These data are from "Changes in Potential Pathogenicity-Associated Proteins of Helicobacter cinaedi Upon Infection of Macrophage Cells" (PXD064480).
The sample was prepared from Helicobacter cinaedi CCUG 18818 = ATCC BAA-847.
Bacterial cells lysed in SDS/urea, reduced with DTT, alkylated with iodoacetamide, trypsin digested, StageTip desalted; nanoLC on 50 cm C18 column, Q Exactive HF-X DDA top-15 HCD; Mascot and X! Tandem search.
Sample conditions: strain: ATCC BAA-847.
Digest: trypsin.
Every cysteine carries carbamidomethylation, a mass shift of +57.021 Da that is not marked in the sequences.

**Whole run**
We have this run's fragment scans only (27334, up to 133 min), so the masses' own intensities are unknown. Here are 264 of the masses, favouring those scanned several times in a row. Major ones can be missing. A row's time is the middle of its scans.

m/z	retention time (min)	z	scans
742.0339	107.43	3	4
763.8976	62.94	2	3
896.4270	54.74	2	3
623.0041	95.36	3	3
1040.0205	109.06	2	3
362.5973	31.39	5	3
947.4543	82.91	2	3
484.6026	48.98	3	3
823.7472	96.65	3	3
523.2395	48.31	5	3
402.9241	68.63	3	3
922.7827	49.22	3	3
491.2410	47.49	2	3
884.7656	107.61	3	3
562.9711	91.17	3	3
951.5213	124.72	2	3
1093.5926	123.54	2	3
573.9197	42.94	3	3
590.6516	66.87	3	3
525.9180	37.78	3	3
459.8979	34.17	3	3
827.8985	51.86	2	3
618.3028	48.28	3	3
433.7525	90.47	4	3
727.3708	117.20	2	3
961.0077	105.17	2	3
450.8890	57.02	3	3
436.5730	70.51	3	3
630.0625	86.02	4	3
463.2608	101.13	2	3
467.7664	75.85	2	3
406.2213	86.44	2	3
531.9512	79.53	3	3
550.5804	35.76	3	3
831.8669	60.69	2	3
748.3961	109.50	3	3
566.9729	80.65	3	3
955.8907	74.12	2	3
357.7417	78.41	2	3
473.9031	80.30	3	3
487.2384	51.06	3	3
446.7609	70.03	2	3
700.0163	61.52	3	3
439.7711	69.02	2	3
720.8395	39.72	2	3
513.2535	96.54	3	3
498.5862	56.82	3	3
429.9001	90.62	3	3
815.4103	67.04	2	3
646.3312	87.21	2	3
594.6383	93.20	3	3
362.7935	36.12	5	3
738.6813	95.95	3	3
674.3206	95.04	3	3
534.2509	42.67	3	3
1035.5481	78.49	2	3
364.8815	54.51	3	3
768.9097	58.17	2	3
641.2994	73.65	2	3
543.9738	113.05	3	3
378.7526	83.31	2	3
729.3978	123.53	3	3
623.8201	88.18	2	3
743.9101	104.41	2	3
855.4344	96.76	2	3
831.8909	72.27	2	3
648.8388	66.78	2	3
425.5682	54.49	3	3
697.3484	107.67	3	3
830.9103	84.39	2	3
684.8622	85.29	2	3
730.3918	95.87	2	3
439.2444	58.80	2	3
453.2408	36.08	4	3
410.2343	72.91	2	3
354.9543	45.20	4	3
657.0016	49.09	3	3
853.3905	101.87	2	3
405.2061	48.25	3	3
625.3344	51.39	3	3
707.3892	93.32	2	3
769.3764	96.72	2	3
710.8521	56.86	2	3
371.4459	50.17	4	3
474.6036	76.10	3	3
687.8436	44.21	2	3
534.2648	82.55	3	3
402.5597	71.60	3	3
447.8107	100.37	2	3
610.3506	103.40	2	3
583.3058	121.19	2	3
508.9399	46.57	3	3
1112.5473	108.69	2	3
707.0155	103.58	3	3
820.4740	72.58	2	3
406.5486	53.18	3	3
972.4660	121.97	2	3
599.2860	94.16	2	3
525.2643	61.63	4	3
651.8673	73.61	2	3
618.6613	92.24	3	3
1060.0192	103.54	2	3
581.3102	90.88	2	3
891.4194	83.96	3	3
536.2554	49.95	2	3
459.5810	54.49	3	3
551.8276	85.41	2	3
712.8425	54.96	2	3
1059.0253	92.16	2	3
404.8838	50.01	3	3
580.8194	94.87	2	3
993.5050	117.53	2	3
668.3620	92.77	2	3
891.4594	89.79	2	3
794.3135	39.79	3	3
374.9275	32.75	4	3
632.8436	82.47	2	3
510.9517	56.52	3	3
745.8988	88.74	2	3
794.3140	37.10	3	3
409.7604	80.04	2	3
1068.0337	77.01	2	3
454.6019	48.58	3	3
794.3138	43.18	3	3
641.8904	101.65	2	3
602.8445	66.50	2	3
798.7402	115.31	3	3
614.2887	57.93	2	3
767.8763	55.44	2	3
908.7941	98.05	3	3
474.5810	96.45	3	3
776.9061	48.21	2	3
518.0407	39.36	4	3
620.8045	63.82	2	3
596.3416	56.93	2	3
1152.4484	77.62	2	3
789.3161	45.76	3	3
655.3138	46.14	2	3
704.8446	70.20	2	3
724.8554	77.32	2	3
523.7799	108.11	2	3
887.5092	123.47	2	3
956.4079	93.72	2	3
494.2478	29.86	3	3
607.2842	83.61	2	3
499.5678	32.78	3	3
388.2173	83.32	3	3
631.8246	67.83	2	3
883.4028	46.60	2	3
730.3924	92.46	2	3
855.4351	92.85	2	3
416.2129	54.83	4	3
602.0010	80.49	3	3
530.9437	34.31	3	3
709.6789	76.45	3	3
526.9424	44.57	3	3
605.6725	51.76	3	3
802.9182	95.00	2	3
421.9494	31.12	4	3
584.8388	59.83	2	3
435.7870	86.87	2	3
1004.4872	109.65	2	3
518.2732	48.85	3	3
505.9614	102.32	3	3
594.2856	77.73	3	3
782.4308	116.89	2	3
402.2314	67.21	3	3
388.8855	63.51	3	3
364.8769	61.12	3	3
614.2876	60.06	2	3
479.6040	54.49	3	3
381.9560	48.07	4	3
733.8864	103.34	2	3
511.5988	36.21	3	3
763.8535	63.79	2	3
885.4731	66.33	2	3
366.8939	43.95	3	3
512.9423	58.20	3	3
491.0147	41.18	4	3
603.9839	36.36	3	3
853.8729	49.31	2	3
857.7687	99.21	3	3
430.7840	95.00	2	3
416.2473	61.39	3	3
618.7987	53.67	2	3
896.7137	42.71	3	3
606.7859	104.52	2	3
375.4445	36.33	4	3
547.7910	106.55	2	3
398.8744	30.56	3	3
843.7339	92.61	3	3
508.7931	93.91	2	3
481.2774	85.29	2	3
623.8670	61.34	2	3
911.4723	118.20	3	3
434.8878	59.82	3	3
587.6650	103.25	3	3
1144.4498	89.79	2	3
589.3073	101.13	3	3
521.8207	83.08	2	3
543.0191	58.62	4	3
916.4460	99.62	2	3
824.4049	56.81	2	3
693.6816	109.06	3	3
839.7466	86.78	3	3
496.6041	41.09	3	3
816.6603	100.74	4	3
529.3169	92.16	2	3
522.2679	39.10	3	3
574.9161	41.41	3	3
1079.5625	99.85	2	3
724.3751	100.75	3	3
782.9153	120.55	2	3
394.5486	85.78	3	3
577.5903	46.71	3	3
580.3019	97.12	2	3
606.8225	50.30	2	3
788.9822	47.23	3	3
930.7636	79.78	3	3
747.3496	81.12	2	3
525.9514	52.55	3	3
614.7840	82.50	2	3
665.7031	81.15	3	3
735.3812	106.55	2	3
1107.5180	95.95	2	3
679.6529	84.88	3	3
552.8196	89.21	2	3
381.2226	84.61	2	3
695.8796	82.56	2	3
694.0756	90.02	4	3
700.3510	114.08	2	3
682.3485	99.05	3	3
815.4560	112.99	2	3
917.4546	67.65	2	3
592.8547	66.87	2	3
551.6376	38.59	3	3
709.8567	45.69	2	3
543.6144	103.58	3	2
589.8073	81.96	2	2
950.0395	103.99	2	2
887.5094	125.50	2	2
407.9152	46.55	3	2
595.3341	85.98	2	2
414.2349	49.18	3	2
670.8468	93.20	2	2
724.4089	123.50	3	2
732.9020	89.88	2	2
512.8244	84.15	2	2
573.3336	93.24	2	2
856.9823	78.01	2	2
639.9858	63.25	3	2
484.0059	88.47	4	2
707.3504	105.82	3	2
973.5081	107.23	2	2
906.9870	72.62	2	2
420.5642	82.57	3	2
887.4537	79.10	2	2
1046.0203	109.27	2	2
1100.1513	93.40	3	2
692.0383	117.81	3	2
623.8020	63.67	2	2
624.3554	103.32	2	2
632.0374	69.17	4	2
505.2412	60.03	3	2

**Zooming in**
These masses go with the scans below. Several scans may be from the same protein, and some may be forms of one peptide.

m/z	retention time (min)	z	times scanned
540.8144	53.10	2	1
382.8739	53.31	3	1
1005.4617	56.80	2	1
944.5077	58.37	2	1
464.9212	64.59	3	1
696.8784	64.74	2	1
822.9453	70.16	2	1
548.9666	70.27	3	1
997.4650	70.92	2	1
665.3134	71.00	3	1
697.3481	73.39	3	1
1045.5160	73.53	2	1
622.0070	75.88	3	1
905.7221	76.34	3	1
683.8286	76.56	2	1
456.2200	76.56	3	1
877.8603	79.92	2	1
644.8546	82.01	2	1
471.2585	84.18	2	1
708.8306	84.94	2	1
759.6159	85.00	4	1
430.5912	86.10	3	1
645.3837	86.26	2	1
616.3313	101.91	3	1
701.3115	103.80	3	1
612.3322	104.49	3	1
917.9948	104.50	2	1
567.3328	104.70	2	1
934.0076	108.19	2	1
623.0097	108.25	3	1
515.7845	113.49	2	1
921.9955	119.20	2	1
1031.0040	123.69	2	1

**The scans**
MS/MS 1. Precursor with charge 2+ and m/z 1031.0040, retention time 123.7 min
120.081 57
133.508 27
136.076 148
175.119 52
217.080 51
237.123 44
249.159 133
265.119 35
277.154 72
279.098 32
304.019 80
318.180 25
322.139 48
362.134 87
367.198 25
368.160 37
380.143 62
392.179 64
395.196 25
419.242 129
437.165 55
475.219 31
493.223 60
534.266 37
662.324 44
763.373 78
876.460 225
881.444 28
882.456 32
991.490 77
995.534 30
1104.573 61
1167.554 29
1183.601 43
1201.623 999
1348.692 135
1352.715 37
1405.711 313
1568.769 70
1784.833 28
Peak identities: 175.119 = y1, 419.242 = y3, 534.266 = y4, 662.324 = y5, 763.373 = y6, 876.460 = y7, 991.490 = y8, 1104.573 = y9, 1201.623 = y10, 1348.692 = y11, 1405.711 = y12, 1568.769 = y13, 1784.833 = y15, 277.154 = b2, 392.179 = b3, 493.223 = b4, 1183.601 = y10-18, 475.219 = b4-18, 1167.554 = b10-18, 249.159 = a2, 217.080 = int. DT, 237.123 = int. TY-28, 265.119 = int. TY, 279.098 = int. YD, 322.139 = int. TYG, 362.134 = int. YDT-18, 368.160 = int. YGF, 380.143 = int. YDT, 437.165 = int. DTYG, 120.081 = imm F, 136.076 = imm Y
Suggested sequence: LYDTYGFPLDLTQDMLR, 99%

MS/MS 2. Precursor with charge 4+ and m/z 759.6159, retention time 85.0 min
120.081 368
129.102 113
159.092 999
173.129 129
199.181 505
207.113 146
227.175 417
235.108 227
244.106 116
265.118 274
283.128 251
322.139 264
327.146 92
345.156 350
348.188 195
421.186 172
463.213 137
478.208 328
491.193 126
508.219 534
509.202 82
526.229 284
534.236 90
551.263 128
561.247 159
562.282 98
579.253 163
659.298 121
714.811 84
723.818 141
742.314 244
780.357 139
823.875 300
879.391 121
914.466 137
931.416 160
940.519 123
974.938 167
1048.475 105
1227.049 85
Peak identities: 348.188 = y3, 463.213 = y4, 562.282 = y5, 914.466 = y8, 659.298 = y11(2+), 723.818 = y12(2+), 780.357 = y13(2+), 823.875 = y14(2+), 931.416 = y16(2+), 974.938 = y17(2+), 1048.475 = y18(2+), 1227.049 = y22(2+), 227.175 = b2, 940.519 = b10, 129.102 = y1-18, 714.811 = y12-18(2+), 879.391 = y15-17(2+), 199.181 = a2, 322.139 = int. FSS, 120.081 = imm F
Suggested sequence: LLVGSLGNADFSSQSLECQDSHKVDSNK, 90%

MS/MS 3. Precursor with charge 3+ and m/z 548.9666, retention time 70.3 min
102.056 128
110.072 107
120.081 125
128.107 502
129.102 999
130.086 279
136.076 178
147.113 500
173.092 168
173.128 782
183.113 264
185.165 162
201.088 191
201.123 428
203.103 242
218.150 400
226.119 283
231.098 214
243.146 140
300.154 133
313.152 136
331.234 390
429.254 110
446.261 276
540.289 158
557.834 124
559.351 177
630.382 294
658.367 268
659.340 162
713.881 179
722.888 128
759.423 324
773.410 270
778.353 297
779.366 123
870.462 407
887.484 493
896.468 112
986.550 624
Peak identities: 147.113 = y1, 218.150 = y2, 331.234 = y3, 446.261 = y4, 559.351 = y5, 630.382 = y6, 759.423 = y7, 887.484 = y8, 986.550 = y9, 557.834 = y10(2+), 658.367 = y12(2+), 722.888 = y13(2+), 773.410 = y14(2+), 201.123 = b2, 659.340 = b6, 129.102 = y1-18, 130.086 = y1-17, 870.462 = y8-17, 713.881 = y13-18(2+), 183.113 = b2-18, 173.128 = a2, 173.092 = int. EA-28, 201.088 = int. EA, 203.103 = int. TE-28, 231.098 = int. TE, 243.146 = int. NK, 300.154 = int. ALD, 102.056 = imm E
Suggested sequence: VTESNKVQEALDLAK, 99%

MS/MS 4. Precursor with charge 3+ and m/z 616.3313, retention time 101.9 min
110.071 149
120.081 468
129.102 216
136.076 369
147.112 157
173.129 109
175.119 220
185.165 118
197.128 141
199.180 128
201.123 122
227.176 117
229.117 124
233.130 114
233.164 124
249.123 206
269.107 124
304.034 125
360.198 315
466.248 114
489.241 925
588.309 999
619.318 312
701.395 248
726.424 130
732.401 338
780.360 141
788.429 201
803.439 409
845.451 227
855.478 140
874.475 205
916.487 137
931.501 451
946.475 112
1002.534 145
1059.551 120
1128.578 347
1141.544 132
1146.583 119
Peak identities: 175.119 = y1, 360.198 = y3, 489.241 = y4, 588.309 = y5, 701.395 = y6, 788.429 = y7, 845.451 = y8, 916.487 = y9, 619.318 = b6, 732.401 = b7, 803.439 = b8, 931.501 = b9, 466.248 = b9(2+), 1002.534 = b10, 1059.551 = b11, 1146.583 = b12, 1128.578 = b12-18, 197.128 = a2, 173.129 = int. SL-28, 199.180 = int. IL-28, 201.123 = int. SL, 227.176 = int. IL, 229.117 = int. VE, 110.071 = imm H
Suggested sequence: [Gln->pyro-Glu]-QILGSHIAQAGSLVEANR, 99%

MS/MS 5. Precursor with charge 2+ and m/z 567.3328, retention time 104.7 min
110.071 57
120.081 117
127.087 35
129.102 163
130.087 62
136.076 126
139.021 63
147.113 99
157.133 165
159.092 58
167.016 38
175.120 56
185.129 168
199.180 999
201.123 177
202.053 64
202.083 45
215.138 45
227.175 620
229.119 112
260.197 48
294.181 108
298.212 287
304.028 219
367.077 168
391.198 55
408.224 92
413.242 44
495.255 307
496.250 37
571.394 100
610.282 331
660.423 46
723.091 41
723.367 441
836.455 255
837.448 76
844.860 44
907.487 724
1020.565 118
Peak identities: 147.113 = y1, 294.181 = y2, 408.224 = y3, 495.255 = y4, 610.282 = y5, 723.367 = y6, 836.455 = y7, 907.487 = y8, 1020.565 = y9, 227.175 = b2, 298.212 = b3, 129.102 = y1-18, 130.087 = y1-17, 391.198 = y3-17, 199.180 = a2, 157.133 = int. LA-28, 185.129 = int. LA, 201.123 = int. LD-28, 202.083 = int. SN, 229.119 = int. LD, 413.242 = int. ALLD, 120.081 = imm F
Suggested sequence: ILALLDSNFK, 99%

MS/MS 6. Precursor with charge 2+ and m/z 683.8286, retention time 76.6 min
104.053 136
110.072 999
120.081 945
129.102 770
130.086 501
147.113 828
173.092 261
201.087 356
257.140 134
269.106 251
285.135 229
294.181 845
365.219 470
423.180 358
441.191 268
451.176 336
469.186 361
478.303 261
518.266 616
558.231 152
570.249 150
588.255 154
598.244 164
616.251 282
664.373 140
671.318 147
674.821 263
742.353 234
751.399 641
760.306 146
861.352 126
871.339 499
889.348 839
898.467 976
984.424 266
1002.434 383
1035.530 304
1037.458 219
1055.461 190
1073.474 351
Peak identities: 147.113 = y1, 294.181 = y2, 365.219 = y3, 478.303 = y4, 664.373 = y6, 751.399 = y7, 898.467 = y8, 1035.530 = y9, 518.266 = y9(2+), 201.087 = b2, 469.186 = b4, 616.251 = b5, 760.306 = b7, 889.348 = b8, 1002.434 = b9, 1073.474 = b10, 129.102 = y1-18, 130.086 = y1-17, 451.176 = b4-18, 598.244 = b5-18, 871.339 = b8-18, 984.424 = b9-18, 1055.461 = b10-18, 173.092 = a2, 441.191 = a4, 861.352 = a8, 674.821 = precursor-18(2+), 257.140 = int. HF-28, 269.106 = int. MH, 285.135 = int. HF, 104.053 = imm M, 110.072 = imm H, 120.081 = imm F
Suggested sequence: EAMHFSGEIAFK, 99%

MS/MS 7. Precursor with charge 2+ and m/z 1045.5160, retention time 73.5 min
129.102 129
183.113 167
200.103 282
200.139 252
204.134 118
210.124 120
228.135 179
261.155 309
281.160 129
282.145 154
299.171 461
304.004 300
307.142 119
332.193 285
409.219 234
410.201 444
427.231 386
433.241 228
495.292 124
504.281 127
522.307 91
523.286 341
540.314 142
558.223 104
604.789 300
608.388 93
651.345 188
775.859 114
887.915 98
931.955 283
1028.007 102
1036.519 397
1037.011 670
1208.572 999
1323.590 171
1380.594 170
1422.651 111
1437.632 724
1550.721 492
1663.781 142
Peak identities: 204.134 = y2, 261.155 = y3, 332.193 = y4, 433.241 = y5, 504.281 = y6, 651.345 = y7, 1208.572 = y13, 604.789 = y13(2+), 1323.590 = y14, 1437.632 = y16, 1550.721 = y17, 775.859 = y17(2+), 931.955 = y20(2+), 228.135 = b2, 299.171 = b3, 427.231 = b4, 540.314 = b5, 129.102 = y1-18, 887.915 = y19-17(2+), 210.124 = b2-18, 281.160 = b3-18, 282.145 = b3-17, 409.219 = b4-18, 410.201 = b4-17, 522.307 = b5-18, 523.286 = b5-17, 1422.651 = b15-17, 200.139 = a2, 1036.519 = precursor-18(2+), 1037.011 = precursor-17(2+), 200.103 = int. AQ
Suggested sequence: QVAQILGGN[Deamidated]GGGRDDFATAGGK, 99%

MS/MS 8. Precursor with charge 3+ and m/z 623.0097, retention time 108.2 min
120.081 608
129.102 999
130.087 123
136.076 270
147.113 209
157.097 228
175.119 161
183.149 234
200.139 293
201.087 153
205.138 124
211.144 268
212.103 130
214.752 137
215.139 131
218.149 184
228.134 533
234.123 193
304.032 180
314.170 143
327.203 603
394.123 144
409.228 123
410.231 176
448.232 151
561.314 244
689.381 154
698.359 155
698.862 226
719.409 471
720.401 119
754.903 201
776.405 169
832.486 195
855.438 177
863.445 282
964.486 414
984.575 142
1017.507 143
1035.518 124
Peak identities: 175.119 = y1, 448.232 = y3, 561.314 = y4, 689.381 = y5, 776.405 = y6, 863.445 = y7, 964.486 = y8, 1035.518 = y9, 211.144 = b2, 719.409 = b7, 832.486 = b8, 1017.507 = y9-18, 183.149 = a2
Suggested sequence: IPIPSPNIATSSQLCIR, 99%

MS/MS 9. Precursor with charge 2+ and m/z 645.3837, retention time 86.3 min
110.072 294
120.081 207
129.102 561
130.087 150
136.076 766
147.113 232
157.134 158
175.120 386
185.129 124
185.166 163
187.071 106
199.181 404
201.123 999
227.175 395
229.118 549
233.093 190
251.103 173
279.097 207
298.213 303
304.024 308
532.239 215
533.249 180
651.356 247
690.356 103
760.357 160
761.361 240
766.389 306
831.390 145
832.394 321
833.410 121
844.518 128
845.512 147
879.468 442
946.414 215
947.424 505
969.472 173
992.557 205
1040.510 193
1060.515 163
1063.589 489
Against scan 5, this peptide measures about 156.10 Da heavier. Recurring here: that scan's b2 and b3. Shifted by that mass: scan 5's y4 to 651.356 (y5 here), y5 to 766.389 (y6 here), y6 to 879.468 (y7 here), y7 to 992.557 (y8 here), y8 to 1063.589 (y9 here).
Peak identities: 175.120 = y1, 651.356 = y5, 766.389 = y6, 879.468 = y7, 992.557 = y8, 1063.589 = y9, 227.175 = b2, 298.213 = b3, 199.181 = a2, 120.081 = imm F
Suggested sequence: ILALLDSNFKR, 99%

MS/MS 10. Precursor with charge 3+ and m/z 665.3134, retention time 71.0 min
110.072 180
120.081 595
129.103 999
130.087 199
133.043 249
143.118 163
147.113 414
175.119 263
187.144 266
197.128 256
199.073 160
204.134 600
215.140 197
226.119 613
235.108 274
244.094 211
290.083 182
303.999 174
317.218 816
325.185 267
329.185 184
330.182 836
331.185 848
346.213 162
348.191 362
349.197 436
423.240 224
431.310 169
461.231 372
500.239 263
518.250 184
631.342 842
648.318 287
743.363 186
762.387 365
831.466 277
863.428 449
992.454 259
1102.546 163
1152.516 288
Peak identities: 147.113 = y1, 346.213 = y3, 461.231 = y4, 631.342 = y6, 762.387 = y7, 863.428 = y8, 992.454 = y9, 1152.516 = y10, 215.140 = b2, 518.250 = b5, 743.363 = b7, 129.103 = y1-18, 130.087 = y1-17, 329.185 = y3-17, 197.128 = b2-18, 500.239 = b5-18, 187.144 = a2, 133.043 = imm C(cam)
Suggested sequence: ITESSPQVCETMGIDQAK, 99%

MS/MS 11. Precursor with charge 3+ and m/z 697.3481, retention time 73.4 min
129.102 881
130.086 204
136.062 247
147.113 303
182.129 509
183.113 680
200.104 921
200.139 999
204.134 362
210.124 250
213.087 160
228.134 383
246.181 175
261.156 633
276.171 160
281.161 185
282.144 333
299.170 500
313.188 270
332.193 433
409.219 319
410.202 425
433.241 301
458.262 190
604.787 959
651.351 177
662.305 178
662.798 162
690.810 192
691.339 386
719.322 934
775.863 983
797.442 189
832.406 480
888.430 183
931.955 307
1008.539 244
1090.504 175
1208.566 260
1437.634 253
The same neutral mass as scan 7, at another charge and at about the same time. Recurring here: that scan's y4, y5, y7, y13, y13(2+), y16, y17(2+) and y20(2+).
Peak identities: 147.113 = y1, 204.134 = y2, 261.156 = y3, 332.193 = y4, 433.241 = y5, 651.351 = y7, 1208.566 = y13, 604.787 = y13(2+), 662.305 = y14(2+), 690.810 = y15(2+), 1437.634 = y16, 719.322 = y16(2+), 775.863 = y17(2+), 832.406 = y18(2+), 931.955 = y20(2+), 228.134 = b2, 299.170 = b3, 129.102 = y1-18, 130.086 = y1-17, 210.124 = b2-18, 281.161 = b3-18, 282.144 = b3-17, 409.219 = b4-18, 410.202 = b4-17, 200.139 = a2, 691.339 = precursor-18(3+), 200.104 = int. AQ, 313.188 = int. AQI
Suggested sequence: QVAQILGGN[Deamidated]GGGRDDFATAGGK, 99%

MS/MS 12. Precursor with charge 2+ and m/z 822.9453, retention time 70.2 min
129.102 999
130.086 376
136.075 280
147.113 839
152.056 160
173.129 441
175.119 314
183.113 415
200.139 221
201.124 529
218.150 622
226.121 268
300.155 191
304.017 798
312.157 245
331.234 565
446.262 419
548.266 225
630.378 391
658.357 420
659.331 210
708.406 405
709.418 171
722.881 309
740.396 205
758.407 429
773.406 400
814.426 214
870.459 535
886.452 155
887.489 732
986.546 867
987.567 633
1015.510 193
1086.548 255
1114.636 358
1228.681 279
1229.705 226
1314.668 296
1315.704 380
Same neutral mass as scan 3, at another charge and at about the same time. Recurring here: that scan's y3, y4, y6, y8, y9, y12(2+), y13(2+) and y14(2+).
Peak identities: 147.113 = y1, 218.150 = y2, 331.234 = y3, 446.262 = y4, 630.378 = y6, 887.489 = y8, 986.546 = y9, 1114.636 = y10, 1228.681 = y11, 1315.704 = y12, 658.357 = y12(2+), 722.881 = y13(2+), 773.406 = y14(2+), 201.124 = b2, 659.331 = b6, 758.407 = b7, 886.452 = b8, 1015.510 = b9, 1086.548 = b10, 1314.668 = b12, 129.102 = y1-18, 130.086 = y1-17, 200.139 = y2-18, 870.459 = y8-17, 183.113 = b2-18, 312.157 = b3-18, 740.396 = b7-18, 173.129 = a2, 814.426 = precursor-17(2+), 300.155 = int. ALD
Suggested sequence: VTESNKVQEALDLAK, 99%

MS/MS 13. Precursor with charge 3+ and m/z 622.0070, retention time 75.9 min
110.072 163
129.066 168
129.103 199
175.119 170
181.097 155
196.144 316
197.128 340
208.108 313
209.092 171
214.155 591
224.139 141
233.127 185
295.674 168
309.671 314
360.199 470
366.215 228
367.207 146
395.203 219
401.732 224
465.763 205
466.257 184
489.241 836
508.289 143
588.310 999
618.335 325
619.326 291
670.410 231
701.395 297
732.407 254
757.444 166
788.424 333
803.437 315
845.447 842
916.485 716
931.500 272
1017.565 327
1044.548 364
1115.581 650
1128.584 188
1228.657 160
Against scan 4, the neutral mass is about 17.03 Da heavier. The peaks in common include scan 4's y1, y3, y4, y5, y6, y7, y8 and y9.
Peak identities: 175.119 = y1, 360.199 = y3, 489.241 = y4, 588.310 = y5, 701.395 = y6, 788.424 = y7, 845.447 = y8, 916.485 = y9, 1044.548 = y10, 1115.581 = y11, 1228.657 = y12, 224.139 = b2-18, 618.335 = b6-18, 309.671 = b6-18(2+), 732.407 = b7-17, 366.215 = b7-18(2+), 803.437 = b8-17, 401.732 = b8-18(2+), 931.500 = b9-17, 465.763 = b9-18(2+), 466.257 = b9-17(2+), 214.155 = a2, 129.066 = int. AG, 395.203 = int. LGSH, 110.072 = imm H
Suggested sequence: QILGSHIAQAGSLVEANR, 99%

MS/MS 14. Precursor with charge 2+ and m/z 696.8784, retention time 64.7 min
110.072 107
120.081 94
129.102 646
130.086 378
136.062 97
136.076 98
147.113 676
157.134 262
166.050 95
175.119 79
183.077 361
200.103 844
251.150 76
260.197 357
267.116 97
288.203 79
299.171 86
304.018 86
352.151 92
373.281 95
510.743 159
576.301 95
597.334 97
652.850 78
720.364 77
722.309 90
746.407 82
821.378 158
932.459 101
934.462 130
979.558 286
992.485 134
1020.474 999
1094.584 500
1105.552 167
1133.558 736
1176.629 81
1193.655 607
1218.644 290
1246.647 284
Peak identities: 147.113 = y1, 260.197 = y2, 373.281 = y3, 979.558 = y8, 1094.584 = y9, 1193.655 = y10, 597.334 = y10(2+), 200.103 = b2, 299.171 = b3, 1020.474 = b9, 510.743 = b9(2+), 1133.558 = b10, 1246.647 = b11, 129.102 = y1-18, 130.086 = y1-17, 1176.629 = y10-17, 652.850 = y11-17(2+), 183.077 = b2-17, 992.485 = a9, 1218.644 = a11, 120.081 = imm F
Suggested sequence: AQVDSSRFEIIK, 99%

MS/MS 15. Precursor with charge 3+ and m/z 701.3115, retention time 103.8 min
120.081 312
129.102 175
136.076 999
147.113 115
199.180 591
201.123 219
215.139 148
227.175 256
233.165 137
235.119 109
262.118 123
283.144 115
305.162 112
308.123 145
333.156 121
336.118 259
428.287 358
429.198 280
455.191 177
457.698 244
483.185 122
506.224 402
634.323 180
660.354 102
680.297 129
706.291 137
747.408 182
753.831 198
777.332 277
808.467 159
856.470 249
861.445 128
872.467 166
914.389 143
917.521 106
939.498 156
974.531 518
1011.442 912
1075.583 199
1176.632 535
Peak identities: 706.291 = y5, 777.332 = y6, 914.389 = y7, 457.698 = y7(2+), 1011.442 = y8, 506.224 = y8(2+), 680.297 = y12(2+), 753.831 = y13(2+), 336.118 = b3, 483.185 = b4, 308.123 = a3, 455.191 = a4, 235.119 = int. PH, 262.118 = int. FGG, 333.156 = int. FGGA, 120.081 = imm F, 136.076 = imm Y
Suggested sequence: N[Deamidated]GYFIFGGAYPHANCQER, 90%

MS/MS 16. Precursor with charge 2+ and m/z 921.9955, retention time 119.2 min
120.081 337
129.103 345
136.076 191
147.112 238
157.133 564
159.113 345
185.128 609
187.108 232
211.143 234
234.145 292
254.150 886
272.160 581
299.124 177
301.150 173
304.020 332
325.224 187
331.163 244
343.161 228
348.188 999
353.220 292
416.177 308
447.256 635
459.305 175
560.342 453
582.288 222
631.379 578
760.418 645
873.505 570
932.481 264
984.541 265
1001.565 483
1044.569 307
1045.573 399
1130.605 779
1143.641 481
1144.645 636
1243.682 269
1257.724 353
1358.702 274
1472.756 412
Peak identities: 147.112 = y1, 234.145 = y2, 348.188 = y3, 447.256 = y4, 560.342 = y5, 631.379 = y6, 760.418 = y7, 873.505 = y8, 1001.565 = y9, 1130.605 = y10, 1243.682 = y11, 1358.702 = y12, 1472.756 = y13, 185.128 = b2, 272.160 = b3, 129.103 = y1-18, 331.163 = y3-17, 984.541 = y9-17, 254.150 = b3-18, 353.220 = b4-18, 582.288 = b6-18, 157.133 = a2, 159.113 = int. SV-28, 187.108 = int. SV, 301.150 = int. SVN, 343.161 = int. NDL, 416.177 = int. SVND
Suggested sequence: ALSVNDLEQIEALVNSK, 99%

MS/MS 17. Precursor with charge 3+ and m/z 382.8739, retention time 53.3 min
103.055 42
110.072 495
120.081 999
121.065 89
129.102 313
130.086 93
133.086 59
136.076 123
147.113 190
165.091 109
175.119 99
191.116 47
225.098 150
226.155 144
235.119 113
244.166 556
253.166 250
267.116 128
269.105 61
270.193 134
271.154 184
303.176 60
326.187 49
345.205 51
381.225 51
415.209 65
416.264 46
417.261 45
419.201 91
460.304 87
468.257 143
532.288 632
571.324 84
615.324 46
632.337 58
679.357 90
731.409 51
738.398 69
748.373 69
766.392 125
Peak identities: 147.113 = y1, 244.166 = y2, 381.225 = y3, 191.116 = y3(2+), 468.257 = y4, 615.324 = y5, 270.193 = b2, 417.261 = b3, 532.288 = b4, 679.357 = b5, 766.392 = b6, 129.102 = y1-18, 130.086 = y1-17, 226.155 = y2-18, 253.166 = b2-17, 748.373 = b6-18, 738.398 = a6, 225.098 = int. SH, 235.119 = int. HP, 419.201 = int. RFD, 110.072 = imm H, 120.081 = imm F
Suggested sequence: LRFDFSHPK, 99%

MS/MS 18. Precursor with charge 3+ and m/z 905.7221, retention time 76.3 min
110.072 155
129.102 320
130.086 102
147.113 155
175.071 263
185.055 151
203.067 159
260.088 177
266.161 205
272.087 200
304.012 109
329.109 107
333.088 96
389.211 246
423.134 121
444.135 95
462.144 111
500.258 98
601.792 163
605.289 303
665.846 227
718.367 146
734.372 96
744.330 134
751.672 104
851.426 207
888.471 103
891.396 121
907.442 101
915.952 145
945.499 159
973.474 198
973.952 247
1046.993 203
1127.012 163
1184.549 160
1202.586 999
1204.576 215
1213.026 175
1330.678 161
Peak identities: 147.113 = y1, 389.211 = y4, 605.289 = y6, 718.367 = y7, 888.471 = y9, 945.499 = y10, 1202.586 = y12, 601.792 = y12(2+), 1330.678 = y13, 665.846 = y13(2+), 734.372 = y14(2+), 851.426 = y16(2+), 915.952 = y17(2+), 973.474 = y18(2+), 1046.993 = y19(2+), 1127.012 = y20(2+), 1213.026 = y22(2+), 203.067 = b2, 462.144 = b5, 129.102 = y1-18, 130.086 = y1-17, 907.442 = y17-17(2+), 185.055 = b2-18, 272.087 = b3-18, 329.109 = b4-18, 444.135 = b5-18, 175.071 = a2, 260.088 = int. SGD, 266.161 = int. HK, 333.088 = int. GDC, 423.134 = int. DCF, 500.258 = int. SFHK, 110.072 = imm H
Suggested sequence: DSSGDCFDESFHKPCGGLLSEGGQK at M+1, 99%

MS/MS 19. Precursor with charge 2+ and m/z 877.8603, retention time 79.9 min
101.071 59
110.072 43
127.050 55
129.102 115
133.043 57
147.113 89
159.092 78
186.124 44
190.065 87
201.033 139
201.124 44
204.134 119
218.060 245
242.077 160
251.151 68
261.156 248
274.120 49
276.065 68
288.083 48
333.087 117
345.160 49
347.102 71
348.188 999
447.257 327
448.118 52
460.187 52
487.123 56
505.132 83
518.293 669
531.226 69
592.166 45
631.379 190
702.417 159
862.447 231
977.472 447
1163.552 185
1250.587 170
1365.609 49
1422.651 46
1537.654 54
Peak identities: nothing assigned
Suggested sequence: unknown

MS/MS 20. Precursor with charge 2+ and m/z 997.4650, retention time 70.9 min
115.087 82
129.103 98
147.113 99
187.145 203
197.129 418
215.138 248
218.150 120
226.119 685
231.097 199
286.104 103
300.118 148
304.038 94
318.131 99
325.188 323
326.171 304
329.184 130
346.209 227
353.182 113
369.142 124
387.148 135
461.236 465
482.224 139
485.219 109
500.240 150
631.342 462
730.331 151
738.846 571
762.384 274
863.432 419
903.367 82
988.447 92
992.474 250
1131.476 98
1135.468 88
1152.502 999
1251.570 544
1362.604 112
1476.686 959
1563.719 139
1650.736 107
Same neutral mass as scan 10, in a different charge state and at about the same time. Shared peaks include scan 10's y1, y3, y4, y6, y7, y8, y9 and y10.
Peak identities: 147.113 = y1, 218.150 = y2, 346.209 = y3, 461.236 = y4, 631.342 = y6, 762.384 = y7, 863.432 = y8, 992.474 = y9, 1152.502 = y10, 1251.570 = y11, 1476.686 = y13, 738.846 = y13(2+), 1563.719 = y14, 1650.736 = y15, 215.138 = b2, 129.103 = y1-18, 329.184 = y3-17, 1135.468 = y10-17, 1362.604 = y12-17, 730.331 = y13-17(2+), 197.129 = b2-18, 326.171 = b3-18, 500.240 = b5-18, 187.145 = a2, 988.447 = precursor-18(2+), 226.119 = int. PQ, 231.097 = int. TE, 300.118 = int. TES-18, 318.131 = int. TES, 325.188 = int. PQV, 485.219 = int. PQVC
Suggested sequence: ITESSPQVCETMGIDQAK, 99%

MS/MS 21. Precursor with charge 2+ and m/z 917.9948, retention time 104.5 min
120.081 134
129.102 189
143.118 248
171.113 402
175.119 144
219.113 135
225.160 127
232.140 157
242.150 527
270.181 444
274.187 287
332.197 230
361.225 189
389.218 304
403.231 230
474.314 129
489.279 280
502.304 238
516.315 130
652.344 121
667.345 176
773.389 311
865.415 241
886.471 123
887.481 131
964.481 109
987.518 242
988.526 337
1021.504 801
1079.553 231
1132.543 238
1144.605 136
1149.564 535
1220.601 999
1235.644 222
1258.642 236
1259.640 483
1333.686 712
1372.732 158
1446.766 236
Peak identities: 175.119 = y1, 232.140 = y2, 489.279 = y4, 865.415 = y7, 964.481 = y8, 1021.504 = y9, 1149.564 = y10, 1220.601 = y11, 1333.686 = y12, 667.345 = y12(2+), 1446.766 = y13, 171.113 = b2, 242.150 = b3, 389.218 = b4, 502.304 = b5, 1132.543 = y10-17, 143.118 = a2, 361.225 = a4, 219.113 = int. AF, 332.197 = int. AFL, 120.081 = imm F
Suggested sequence: AVAFLLAQGVNFDKEGR, 99%

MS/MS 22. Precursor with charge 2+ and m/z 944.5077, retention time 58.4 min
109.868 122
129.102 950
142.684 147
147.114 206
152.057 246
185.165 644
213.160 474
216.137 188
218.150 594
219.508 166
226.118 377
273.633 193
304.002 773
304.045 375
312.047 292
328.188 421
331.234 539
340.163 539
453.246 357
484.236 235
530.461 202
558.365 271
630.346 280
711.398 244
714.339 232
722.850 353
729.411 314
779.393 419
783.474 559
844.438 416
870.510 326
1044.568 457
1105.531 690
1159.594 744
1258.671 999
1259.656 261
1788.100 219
Peak identities: 147.114 = y1, 218.150 = y2, 331.234 = y3, 558.365 = y5, 783.474 = y7, 870.510 = y8, 1044.568 = y10, 1159.594 = y11, 1258.671 = y12, 213.160 = b2, 328.188 = b3, 630.346 = b6, 729.411 = b7, 844.438 = b8, 1105.531 = b11, 722.850 = b14(2+), 779.393 = b15(2+), 129.102 = y1-18, 484.236 = b5-18, 711.398 = b7-18, 714.339 = b14-17(2+), 185.165 = a2, 216.137 = int. SK, 226.118 = int. PQ, 340.163 = int. PQN, 453.246 = int. PQNI
Suggested sequence: IVDSSKVDSSSPQNIIAK, 99%

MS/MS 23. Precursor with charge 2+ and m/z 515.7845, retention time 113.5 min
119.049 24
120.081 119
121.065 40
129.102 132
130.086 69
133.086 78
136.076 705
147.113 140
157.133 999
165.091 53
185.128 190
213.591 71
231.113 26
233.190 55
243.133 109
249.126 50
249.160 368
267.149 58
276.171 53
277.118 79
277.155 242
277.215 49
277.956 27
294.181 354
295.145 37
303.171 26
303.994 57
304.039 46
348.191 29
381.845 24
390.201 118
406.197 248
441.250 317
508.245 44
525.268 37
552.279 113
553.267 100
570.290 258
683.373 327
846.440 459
Peak identities: 147.113 = y1, 294.181 = y2, 441.250 = y3, 570.290 = y4, 683.373 = y5, 846.440 = y6, 185.128 = b2, 348.191 = b3, 129.102 = y1-18, 130.086 = y1-17, 276.171 = y2-18, 277.155 = y2-17, 552.279 = y4-18, 553.267 = y4-17, 157.133 = a2, 243.133 = int. LE, 267.149 = int. FF-28, 277.118 = int. EF, 295.145 = int. FF, 390.201 = int. LEF, 406.197 = int. YLE, 120.081 = imm F, 136.076 = imm Y
Suggested sequence: ALYLEFFK, 99%

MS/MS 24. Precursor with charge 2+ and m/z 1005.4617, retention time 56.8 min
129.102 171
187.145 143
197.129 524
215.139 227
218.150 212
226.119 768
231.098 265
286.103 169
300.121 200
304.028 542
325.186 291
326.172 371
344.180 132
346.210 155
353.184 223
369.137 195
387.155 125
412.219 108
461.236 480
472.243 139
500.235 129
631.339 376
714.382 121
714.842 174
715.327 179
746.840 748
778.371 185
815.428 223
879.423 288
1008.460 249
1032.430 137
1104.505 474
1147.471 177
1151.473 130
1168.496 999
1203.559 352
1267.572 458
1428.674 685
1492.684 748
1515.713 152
Against scan 10, the neutral mass is about 15.99 Da heavier. The peaks in common include scan 10's b2, y3, y4 and y6. Moved by the same mass: scan 10's y7 to 778.371, y8 to 879.423, y9 to 1008.460, y10 to 1168.496.
Peak identities: 218.150 = y2, 346.210 = y3, 461.236 = y4, 631.339 = y6, 778.371 = y7, 879.423 = y8, 1008.460 = y9, 1168.496 = y10, 1267.572 = y11, 1492.684 = y13, 746.840 = y13(2+), 215.139 = b2, 344.180 = b3, 129.102 = y1-18, 714.382 = y7-64, 815.428 = y8-64, 1104.505 = y10-64, 1151.473 = y10-17, 1203.559 = y11-64, 1428.674 = y13-64, 714.842 = y13-64(2+), 1515.713 = y14-64, 197.129 = b2-18, 326.172 = b3-18, 500.235 = b5-18, 187.145 = a2, 226.119 = int. PQ, 231.098 = int. TE, 325.186 = int. PQV, 412.219 = int. SPQV
Suggested sequence: ITESSPQVCETM[Oxidation]GIDQAK, 99%

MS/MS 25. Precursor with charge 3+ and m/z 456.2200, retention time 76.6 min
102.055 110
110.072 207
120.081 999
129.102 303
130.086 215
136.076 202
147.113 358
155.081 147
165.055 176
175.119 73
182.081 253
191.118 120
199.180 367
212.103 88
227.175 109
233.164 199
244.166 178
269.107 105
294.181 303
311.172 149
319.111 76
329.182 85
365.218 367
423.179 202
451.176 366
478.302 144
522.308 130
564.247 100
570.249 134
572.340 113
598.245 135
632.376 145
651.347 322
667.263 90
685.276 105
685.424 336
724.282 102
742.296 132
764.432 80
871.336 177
Same neutral mass as scan 6, in a different charge state and at about the same time. The peaks in common include scan 6's y1, y2, y3 and y4.
Peak identities: 147.113 = y1, 294.181 = y2, 365.218 = y3, 478.302 = y4, 129.102 = y1-18, 130.086 = y1-17, 451.176 = b4-18, 598.245 = b5-18, 685.276 = b6-18, 742.296 = b7-18, 871.336 = b8-18, 102.055 = a1, 269.107 = int. MH, 110.072 = imm H, 120.081 = imm F
Suggested sequence: EAMHFSGEIAFK, 90%

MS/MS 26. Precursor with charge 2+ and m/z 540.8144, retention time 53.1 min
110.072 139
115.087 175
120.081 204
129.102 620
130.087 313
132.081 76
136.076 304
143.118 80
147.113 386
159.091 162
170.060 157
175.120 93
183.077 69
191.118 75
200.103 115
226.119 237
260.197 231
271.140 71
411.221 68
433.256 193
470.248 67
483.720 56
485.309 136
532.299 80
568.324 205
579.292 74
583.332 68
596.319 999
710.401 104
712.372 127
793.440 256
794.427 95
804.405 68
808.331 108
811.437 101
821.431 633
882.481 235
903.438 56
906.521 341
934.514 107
Peak identities: 147.113 = y1, 260.197 = y2, 485.309 = y4, 433.256 = b3, 596.319 = b4, 821.431 = b6, 411.221 = b6(2+), 934.514 = b7, 129.102 = y1-18, 130.087 = y1-17, 579.292 = b4-17, 804.405 = b6-17, 568.324 = a4, 793.440 = a6, 906.521 = a7, 532.299 = precursor-17(2+), 226.119 = int. PQ, 136.076 = imm Y
Suggested sequence: RYLYPQLK, 99%

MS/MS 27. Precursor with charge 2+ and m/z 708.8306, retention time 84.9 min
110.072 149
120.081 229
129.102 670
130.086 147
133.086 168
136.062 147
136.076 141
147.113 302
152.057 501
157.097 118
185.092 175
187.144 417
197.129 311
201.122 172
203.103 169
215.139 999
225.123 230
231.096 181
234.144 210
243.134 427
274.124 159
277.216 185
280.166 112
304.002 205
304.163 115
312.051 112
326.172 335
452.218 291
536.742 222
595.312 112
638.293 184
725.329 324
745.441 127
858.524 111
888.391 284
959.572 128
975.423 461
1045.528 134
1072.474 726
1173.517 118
Peak identities: 147.113 = y1, 234.144 = y2, 452.218 = y4, 638.293 = y5, 725.329 = y6, 888.391 = y7, 975.423 = y8, 1072.474 = y9, 536.742 = y9(2+), 1173.517 = y10, 243.134 = b2, 129.102 = y1-18, 130.086 = y1-17, 225.123 = b2-18, 326.172 = b3-18, 215.139 = a2, 157.097 = int. PS-28, 185.092 = int. PS, 136.076 = imm Y
Suggested sequence: ELTPSYSWSMSK at M+1, 99%

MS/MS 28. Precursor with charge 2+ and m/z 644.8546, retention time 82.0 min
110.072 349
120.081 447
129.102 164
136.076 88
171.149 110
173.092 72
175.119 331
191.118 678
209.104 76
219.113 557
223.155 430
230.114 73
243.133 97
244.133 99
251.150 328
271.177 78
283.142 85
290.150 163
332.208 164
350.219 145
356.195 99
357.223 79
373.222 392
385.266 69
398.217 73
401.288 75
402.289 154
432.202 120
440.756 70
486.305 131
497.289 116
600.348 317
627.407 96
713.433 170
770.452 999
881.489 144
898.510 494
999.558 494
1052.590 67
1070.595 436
Peak identities: 175.119 = y1, 373.222 = y3, 486.305 = y4, 600.348 = y5, 713.433 = y6, 357.223 = y6(2+), 770.452 = y7, 898.510 = y8, 999.558 = y9, 1070.595 = y10, 219.113 = b2, 290.150 = b3, 356.195 = y3-17, 881.489 = y8-17, 440.756 = y8-18(2+), 1052.590 = y10-18, 191.118 = a2, 173.092 = int. AT, 230.114 = int. TQ, 120.081 = imm F
Suggested sequence: AFATQGLNLPTR, 99%

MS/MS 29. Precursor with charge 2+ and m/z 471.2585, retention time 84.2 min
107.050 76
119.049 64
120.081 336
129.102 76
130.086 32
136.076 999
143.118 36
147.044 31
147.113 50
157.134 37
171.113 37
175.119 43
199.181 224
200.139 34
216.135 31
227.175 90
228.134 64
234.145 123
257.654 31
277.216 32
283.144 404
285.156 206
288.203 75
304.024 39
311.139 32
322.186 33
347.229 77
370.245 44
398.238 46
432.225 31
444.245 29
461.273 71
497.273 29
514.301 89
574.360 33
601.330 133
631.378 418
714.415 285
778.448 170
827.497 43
Peak identities: 147.113 = y1, 234.145 = y2, 347.229 = y3, 461.273 = y4, 574.360 = y5, 631.378 = y6, 778.448 = y7, 311.139 = b2, 129.102 = y1-18, 130.086 = y1-17, 216.135 = y2-18, 444.245 = y4-17, 283.144 = a2, 143.118 = int. GL-28, 171.113 = int. GL, 200.139 = int. LN-28, 228.134 = int. LN, 285.156 = int. GLN, 398.238 = int. GLNL, 432.225 = int. FGLN, 120.081 = imm F, 136.076 = imm Y
Suggested sequence: YFGLNLSK, 99%
Likely co-fragmented peptide: LLLSPELR, charge 2, m/z 470.80; its peaks: 175.119 = y1, 227.175 = b2, 288.203 = y2, 514.301 = y4, 601.330 = y5, 714.415 = y6, 827.497 = y7

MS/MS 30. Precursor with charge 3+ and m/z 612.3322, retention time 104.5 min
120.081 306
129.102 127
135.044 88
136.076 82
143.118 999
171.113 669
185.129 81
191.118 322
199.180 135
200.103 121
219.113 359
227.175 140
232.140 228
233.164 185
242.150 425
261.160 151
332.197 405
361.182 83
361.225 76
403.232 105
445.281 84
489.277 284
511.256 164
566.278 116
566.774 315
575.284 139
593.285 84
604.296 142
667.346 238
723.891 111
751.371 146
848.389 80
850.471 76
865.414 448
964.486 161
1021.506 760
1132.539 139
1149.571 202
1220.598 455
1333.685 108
Same neutral mass as scan 21, at another charge and at about the same time. Shared peaks include that scan's y4, y7, y8, y9, y10, y11, y12 and y12(2+).
Peak identities: 232.140 = y2, 361.182 = y3, 489.277 = y4, 751.371 = y6, 865.414 = y7, 964.486 = y8, 1021.506 = y9, 511.256 = y9(2+), 1149.571 = y10, 575.284 = y10(2+), 1220.598 = y11, 1333.685 = y12, 667.346 = y12(2+), 723.891 = y13(2+), 171.113 = b2, 242.150 = b3, 848.389 = y7-17, 1132.539 = y10-17, 566.278 = y10-18(2+), 566.774 = y10-17(2+), 143.118 = a2, 185.129 = int. LA, 191.118 = int. AF-28, 199.180 = int. LL-28, 200.103 = int. AQ, 219.113 = int. AF, 227.175 = int. LL, 233.164 = int. FL-28, 261.160 = int. FL, 332.197 = int. AFL, 445.281 = int. AFLL, 120.081 = imm F
Suggested sequence: AVAFLLAQGVNFDKEGR, 99%

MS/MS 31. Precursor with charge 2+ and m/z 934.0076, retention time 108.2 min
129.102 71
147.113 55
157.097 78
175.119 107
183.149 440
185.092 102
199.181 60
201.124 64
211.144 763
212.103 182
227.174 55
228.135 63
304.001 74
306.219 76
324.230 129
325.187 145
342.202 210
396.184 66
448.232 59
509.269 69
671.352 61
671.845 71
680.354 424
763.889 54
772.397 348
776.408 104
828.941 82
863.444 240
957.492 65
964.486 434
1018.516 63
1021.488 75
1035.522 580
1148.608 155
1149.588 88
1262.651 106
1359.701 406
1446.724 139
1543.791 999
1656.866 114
Same neutral mass as scan 8, at another charge and at about the same time. Recurring here: that scan's b2, y1, y3, y6, y7, y8 and y9.
Peak identities: 175.119 = y1, 448.232 = y3, 776.408 = y6, 863.444 = y7, 964.486 = y8, 1035.522 = y9, 1148.608 = y10, 1262.651 = y11, 1359.701 = y12, 680.354 = y12(2+), 1446.724 = y13, 1543.791 = y14, 772.397 = y14(2+), 1656.866 = y15, 828.941 = y15(2+), 211.144 = b2, 324.230 = b3, 671.352 = y12-18(2+), 671.845 = y12-17(2+), 763.889 = y14-17(2+), 306.219 = b3-18, 183.149 = a2, 157.097 = int. PS-28, 185.092 = int. PS, 212.103 = int. PN, 228.135 = int. NI, 325.187 = int. PNI, 509.269 = int. PSPNI
Suggested sequence: IPIPSPNIATSSQLCIR, 99%

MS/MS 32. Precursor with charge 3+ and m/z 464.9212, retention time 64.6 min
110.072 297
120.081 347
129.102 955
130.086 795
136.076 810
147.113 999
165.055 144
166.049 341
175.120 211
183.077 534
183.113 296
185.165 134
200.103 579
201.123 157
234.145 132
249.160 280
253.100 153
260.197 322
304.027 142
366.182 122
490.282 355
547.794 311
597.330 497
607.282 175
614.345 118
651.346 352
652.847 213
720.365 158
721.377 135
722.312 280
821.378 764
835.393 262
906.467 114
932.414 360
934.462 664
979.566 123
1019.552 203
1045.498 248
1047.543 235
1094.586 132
The same neutral mass as scan 14, in a different charge state and at about the same time. Recurring here: scan 14's b2, y1, y2, y8, y9 and y10(2+).
Peak identities: 147.113 = y1, 260.197 = y2, 979.566 = y8, 490.282 = y8(2+), 1094.586 = y9, 547.794 = y9(2+), 597.330 = y10(2+), 200.103 = b2, 129.102 = y1-18, 130.086 = y1-17, 652.847 = y11-17(2+), 183.077 = b2-17, 120.081 = imm F
Suggested sequence: AQVDSSRFEIIK, 90%

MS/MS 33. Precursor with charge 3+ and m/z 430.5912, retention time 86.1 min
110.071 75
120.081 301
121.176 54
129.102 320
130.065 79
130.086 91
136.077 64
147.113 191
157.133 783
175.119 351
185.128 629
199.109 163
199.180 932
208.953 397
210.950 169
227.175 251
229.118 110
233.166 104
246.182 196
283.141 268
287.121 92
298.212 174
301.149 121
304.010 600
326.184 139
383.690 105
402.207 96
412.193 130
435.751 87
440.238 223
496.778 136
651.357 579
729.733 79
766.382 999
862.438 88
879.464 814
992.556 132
The same neutral mass as scan 9, in a different charge state and at about the same time. Recurring here: scan 9's b2, b3, y1, y5, y6, y7 and y8.
Peak identities: 175.119 = y1, 651.357 = y5, 326.184 = y5(2+), 766.382 = y6, 383.690 = y6(2+), 879.464 = y7, 440.238 = y7(2+), 992.556 = y8, 496.778 = y8(2+), 227.175 = b2, 298.212 = b3, 862.438 = y7-17, 199.180 = a2, 157.133 = int. LA-28, 185.128 = int. LA, 229.118 = int. LD, 120.081 = imm F
Suggested sequence: ILALLDSNFKR, 99%

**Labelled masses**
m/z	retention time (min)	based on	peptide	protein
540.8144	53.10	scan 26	RYLYPQLK	CbrA family protein (A0ABN0BD59)
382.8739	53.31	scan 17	LRFDFSHPK	alaS
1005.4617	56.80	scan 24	ITESSPQVCETM[Oxidation]GIDQAK	alaS
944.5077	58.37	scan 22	IVDSSKVDSSSPQNIIAK	alaS
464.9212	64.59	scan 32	AQVDSSRFEIIK	alaS
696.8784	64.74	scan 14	AQVDSSRFEIIK	alaS
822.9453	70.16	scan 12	VTESNKVQEALDLAK	alaS
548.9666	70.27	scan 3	VTESNKVQEALDLAK	alaS
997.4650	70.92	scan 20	ITESSPQVCETMGIDQAK	alaS
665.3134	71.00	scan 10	ITESSPQVCETMGIDQAK	alaS
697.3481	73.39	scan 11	QVAQILGGN[Deamidated]GGGRDDFATAGGK	alaS
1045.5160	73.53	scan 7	QVAQILGGN[Deamidated]GGGRDDFATAGGK	alaS
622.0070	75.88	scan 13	QILGSHIAQAGSLVEANR	alaS
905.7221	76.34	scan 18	DSSGDCFDESFHKPCGGLLSEGGQK at M+1	CbrA family protein (A0ABN0BD59)
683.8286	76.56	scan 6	EAMHFSGEIAFK	alaS
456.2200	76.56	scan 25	EAMHFSGEIAFK	alaS
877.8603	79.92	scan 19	unlabelled	-
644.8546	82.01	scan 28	AFATQGLNLPTR	CbrA family protein (A0ABN0BD59)
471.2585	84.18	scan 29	YFGLNLSK	alaS
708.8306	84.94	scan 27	ELTPSYSWSMSK at M+1	CbrA family protein (A0ABN0BD59)
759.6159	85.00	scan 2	LLVGSLGNADFSSQSLECQDSHKVDSNK	alaS
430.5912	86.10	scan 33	ILALLDSNFKR	alaS
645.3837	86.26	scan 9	ILALLDSNFKR	alaS
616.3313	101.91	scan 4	[Gln->pyro-Glu]-QILGSHIAQAGSLVEANR	alaS
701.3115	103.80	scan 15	N[Deamidated]GYFIFGGAYPHANCQER	CbrA family protein (A0ABN0BD59)
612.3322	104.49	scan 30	AVAFLLAQGVNFDKEGR	alaS
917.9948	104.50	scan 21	AVAFLLAQGVNFDKEGR	alaS
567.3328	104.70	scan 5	ILALLDSNFK	alaS
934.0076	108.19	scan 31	IPIPSPNIATSSQLCIR	alaS
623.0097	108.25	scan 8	IPIPSPNIATSSQLCIR	alaS
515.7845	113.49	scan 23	ALYLEFFK	alaS
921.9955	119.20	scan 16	ALSVNDLEQIEALVNSK	alaS
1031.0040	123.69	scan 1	LYDTYGFPLDLTQDMLR	alaS

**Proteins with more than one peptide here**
- Scans 1, 2, 3, 4, 5, 6, 7, 8, 9, 10, 11, 12, 13, 14, 16, 17, 20, 21, 22, 23, 24, 25, 29, 30, 31, 32 and 33: 17 peptides of Alanine--tRNA ligase (alaS, A0AAI8QHM3). These scans cover residues 6-13, 50-66, 297-313, 417-444, 447-475, 537-547, 630-647, 654-661, 676-687, 701-762 and 947-983 of its 992 residues.
- Scans 15, 18, 26, 27 and 28: 5 peptides of CbrA family protein (HCCG_01246, A0ABN0BD59). These scans cover residues 38-74, 177-184 and 210-239 of its 379 residues.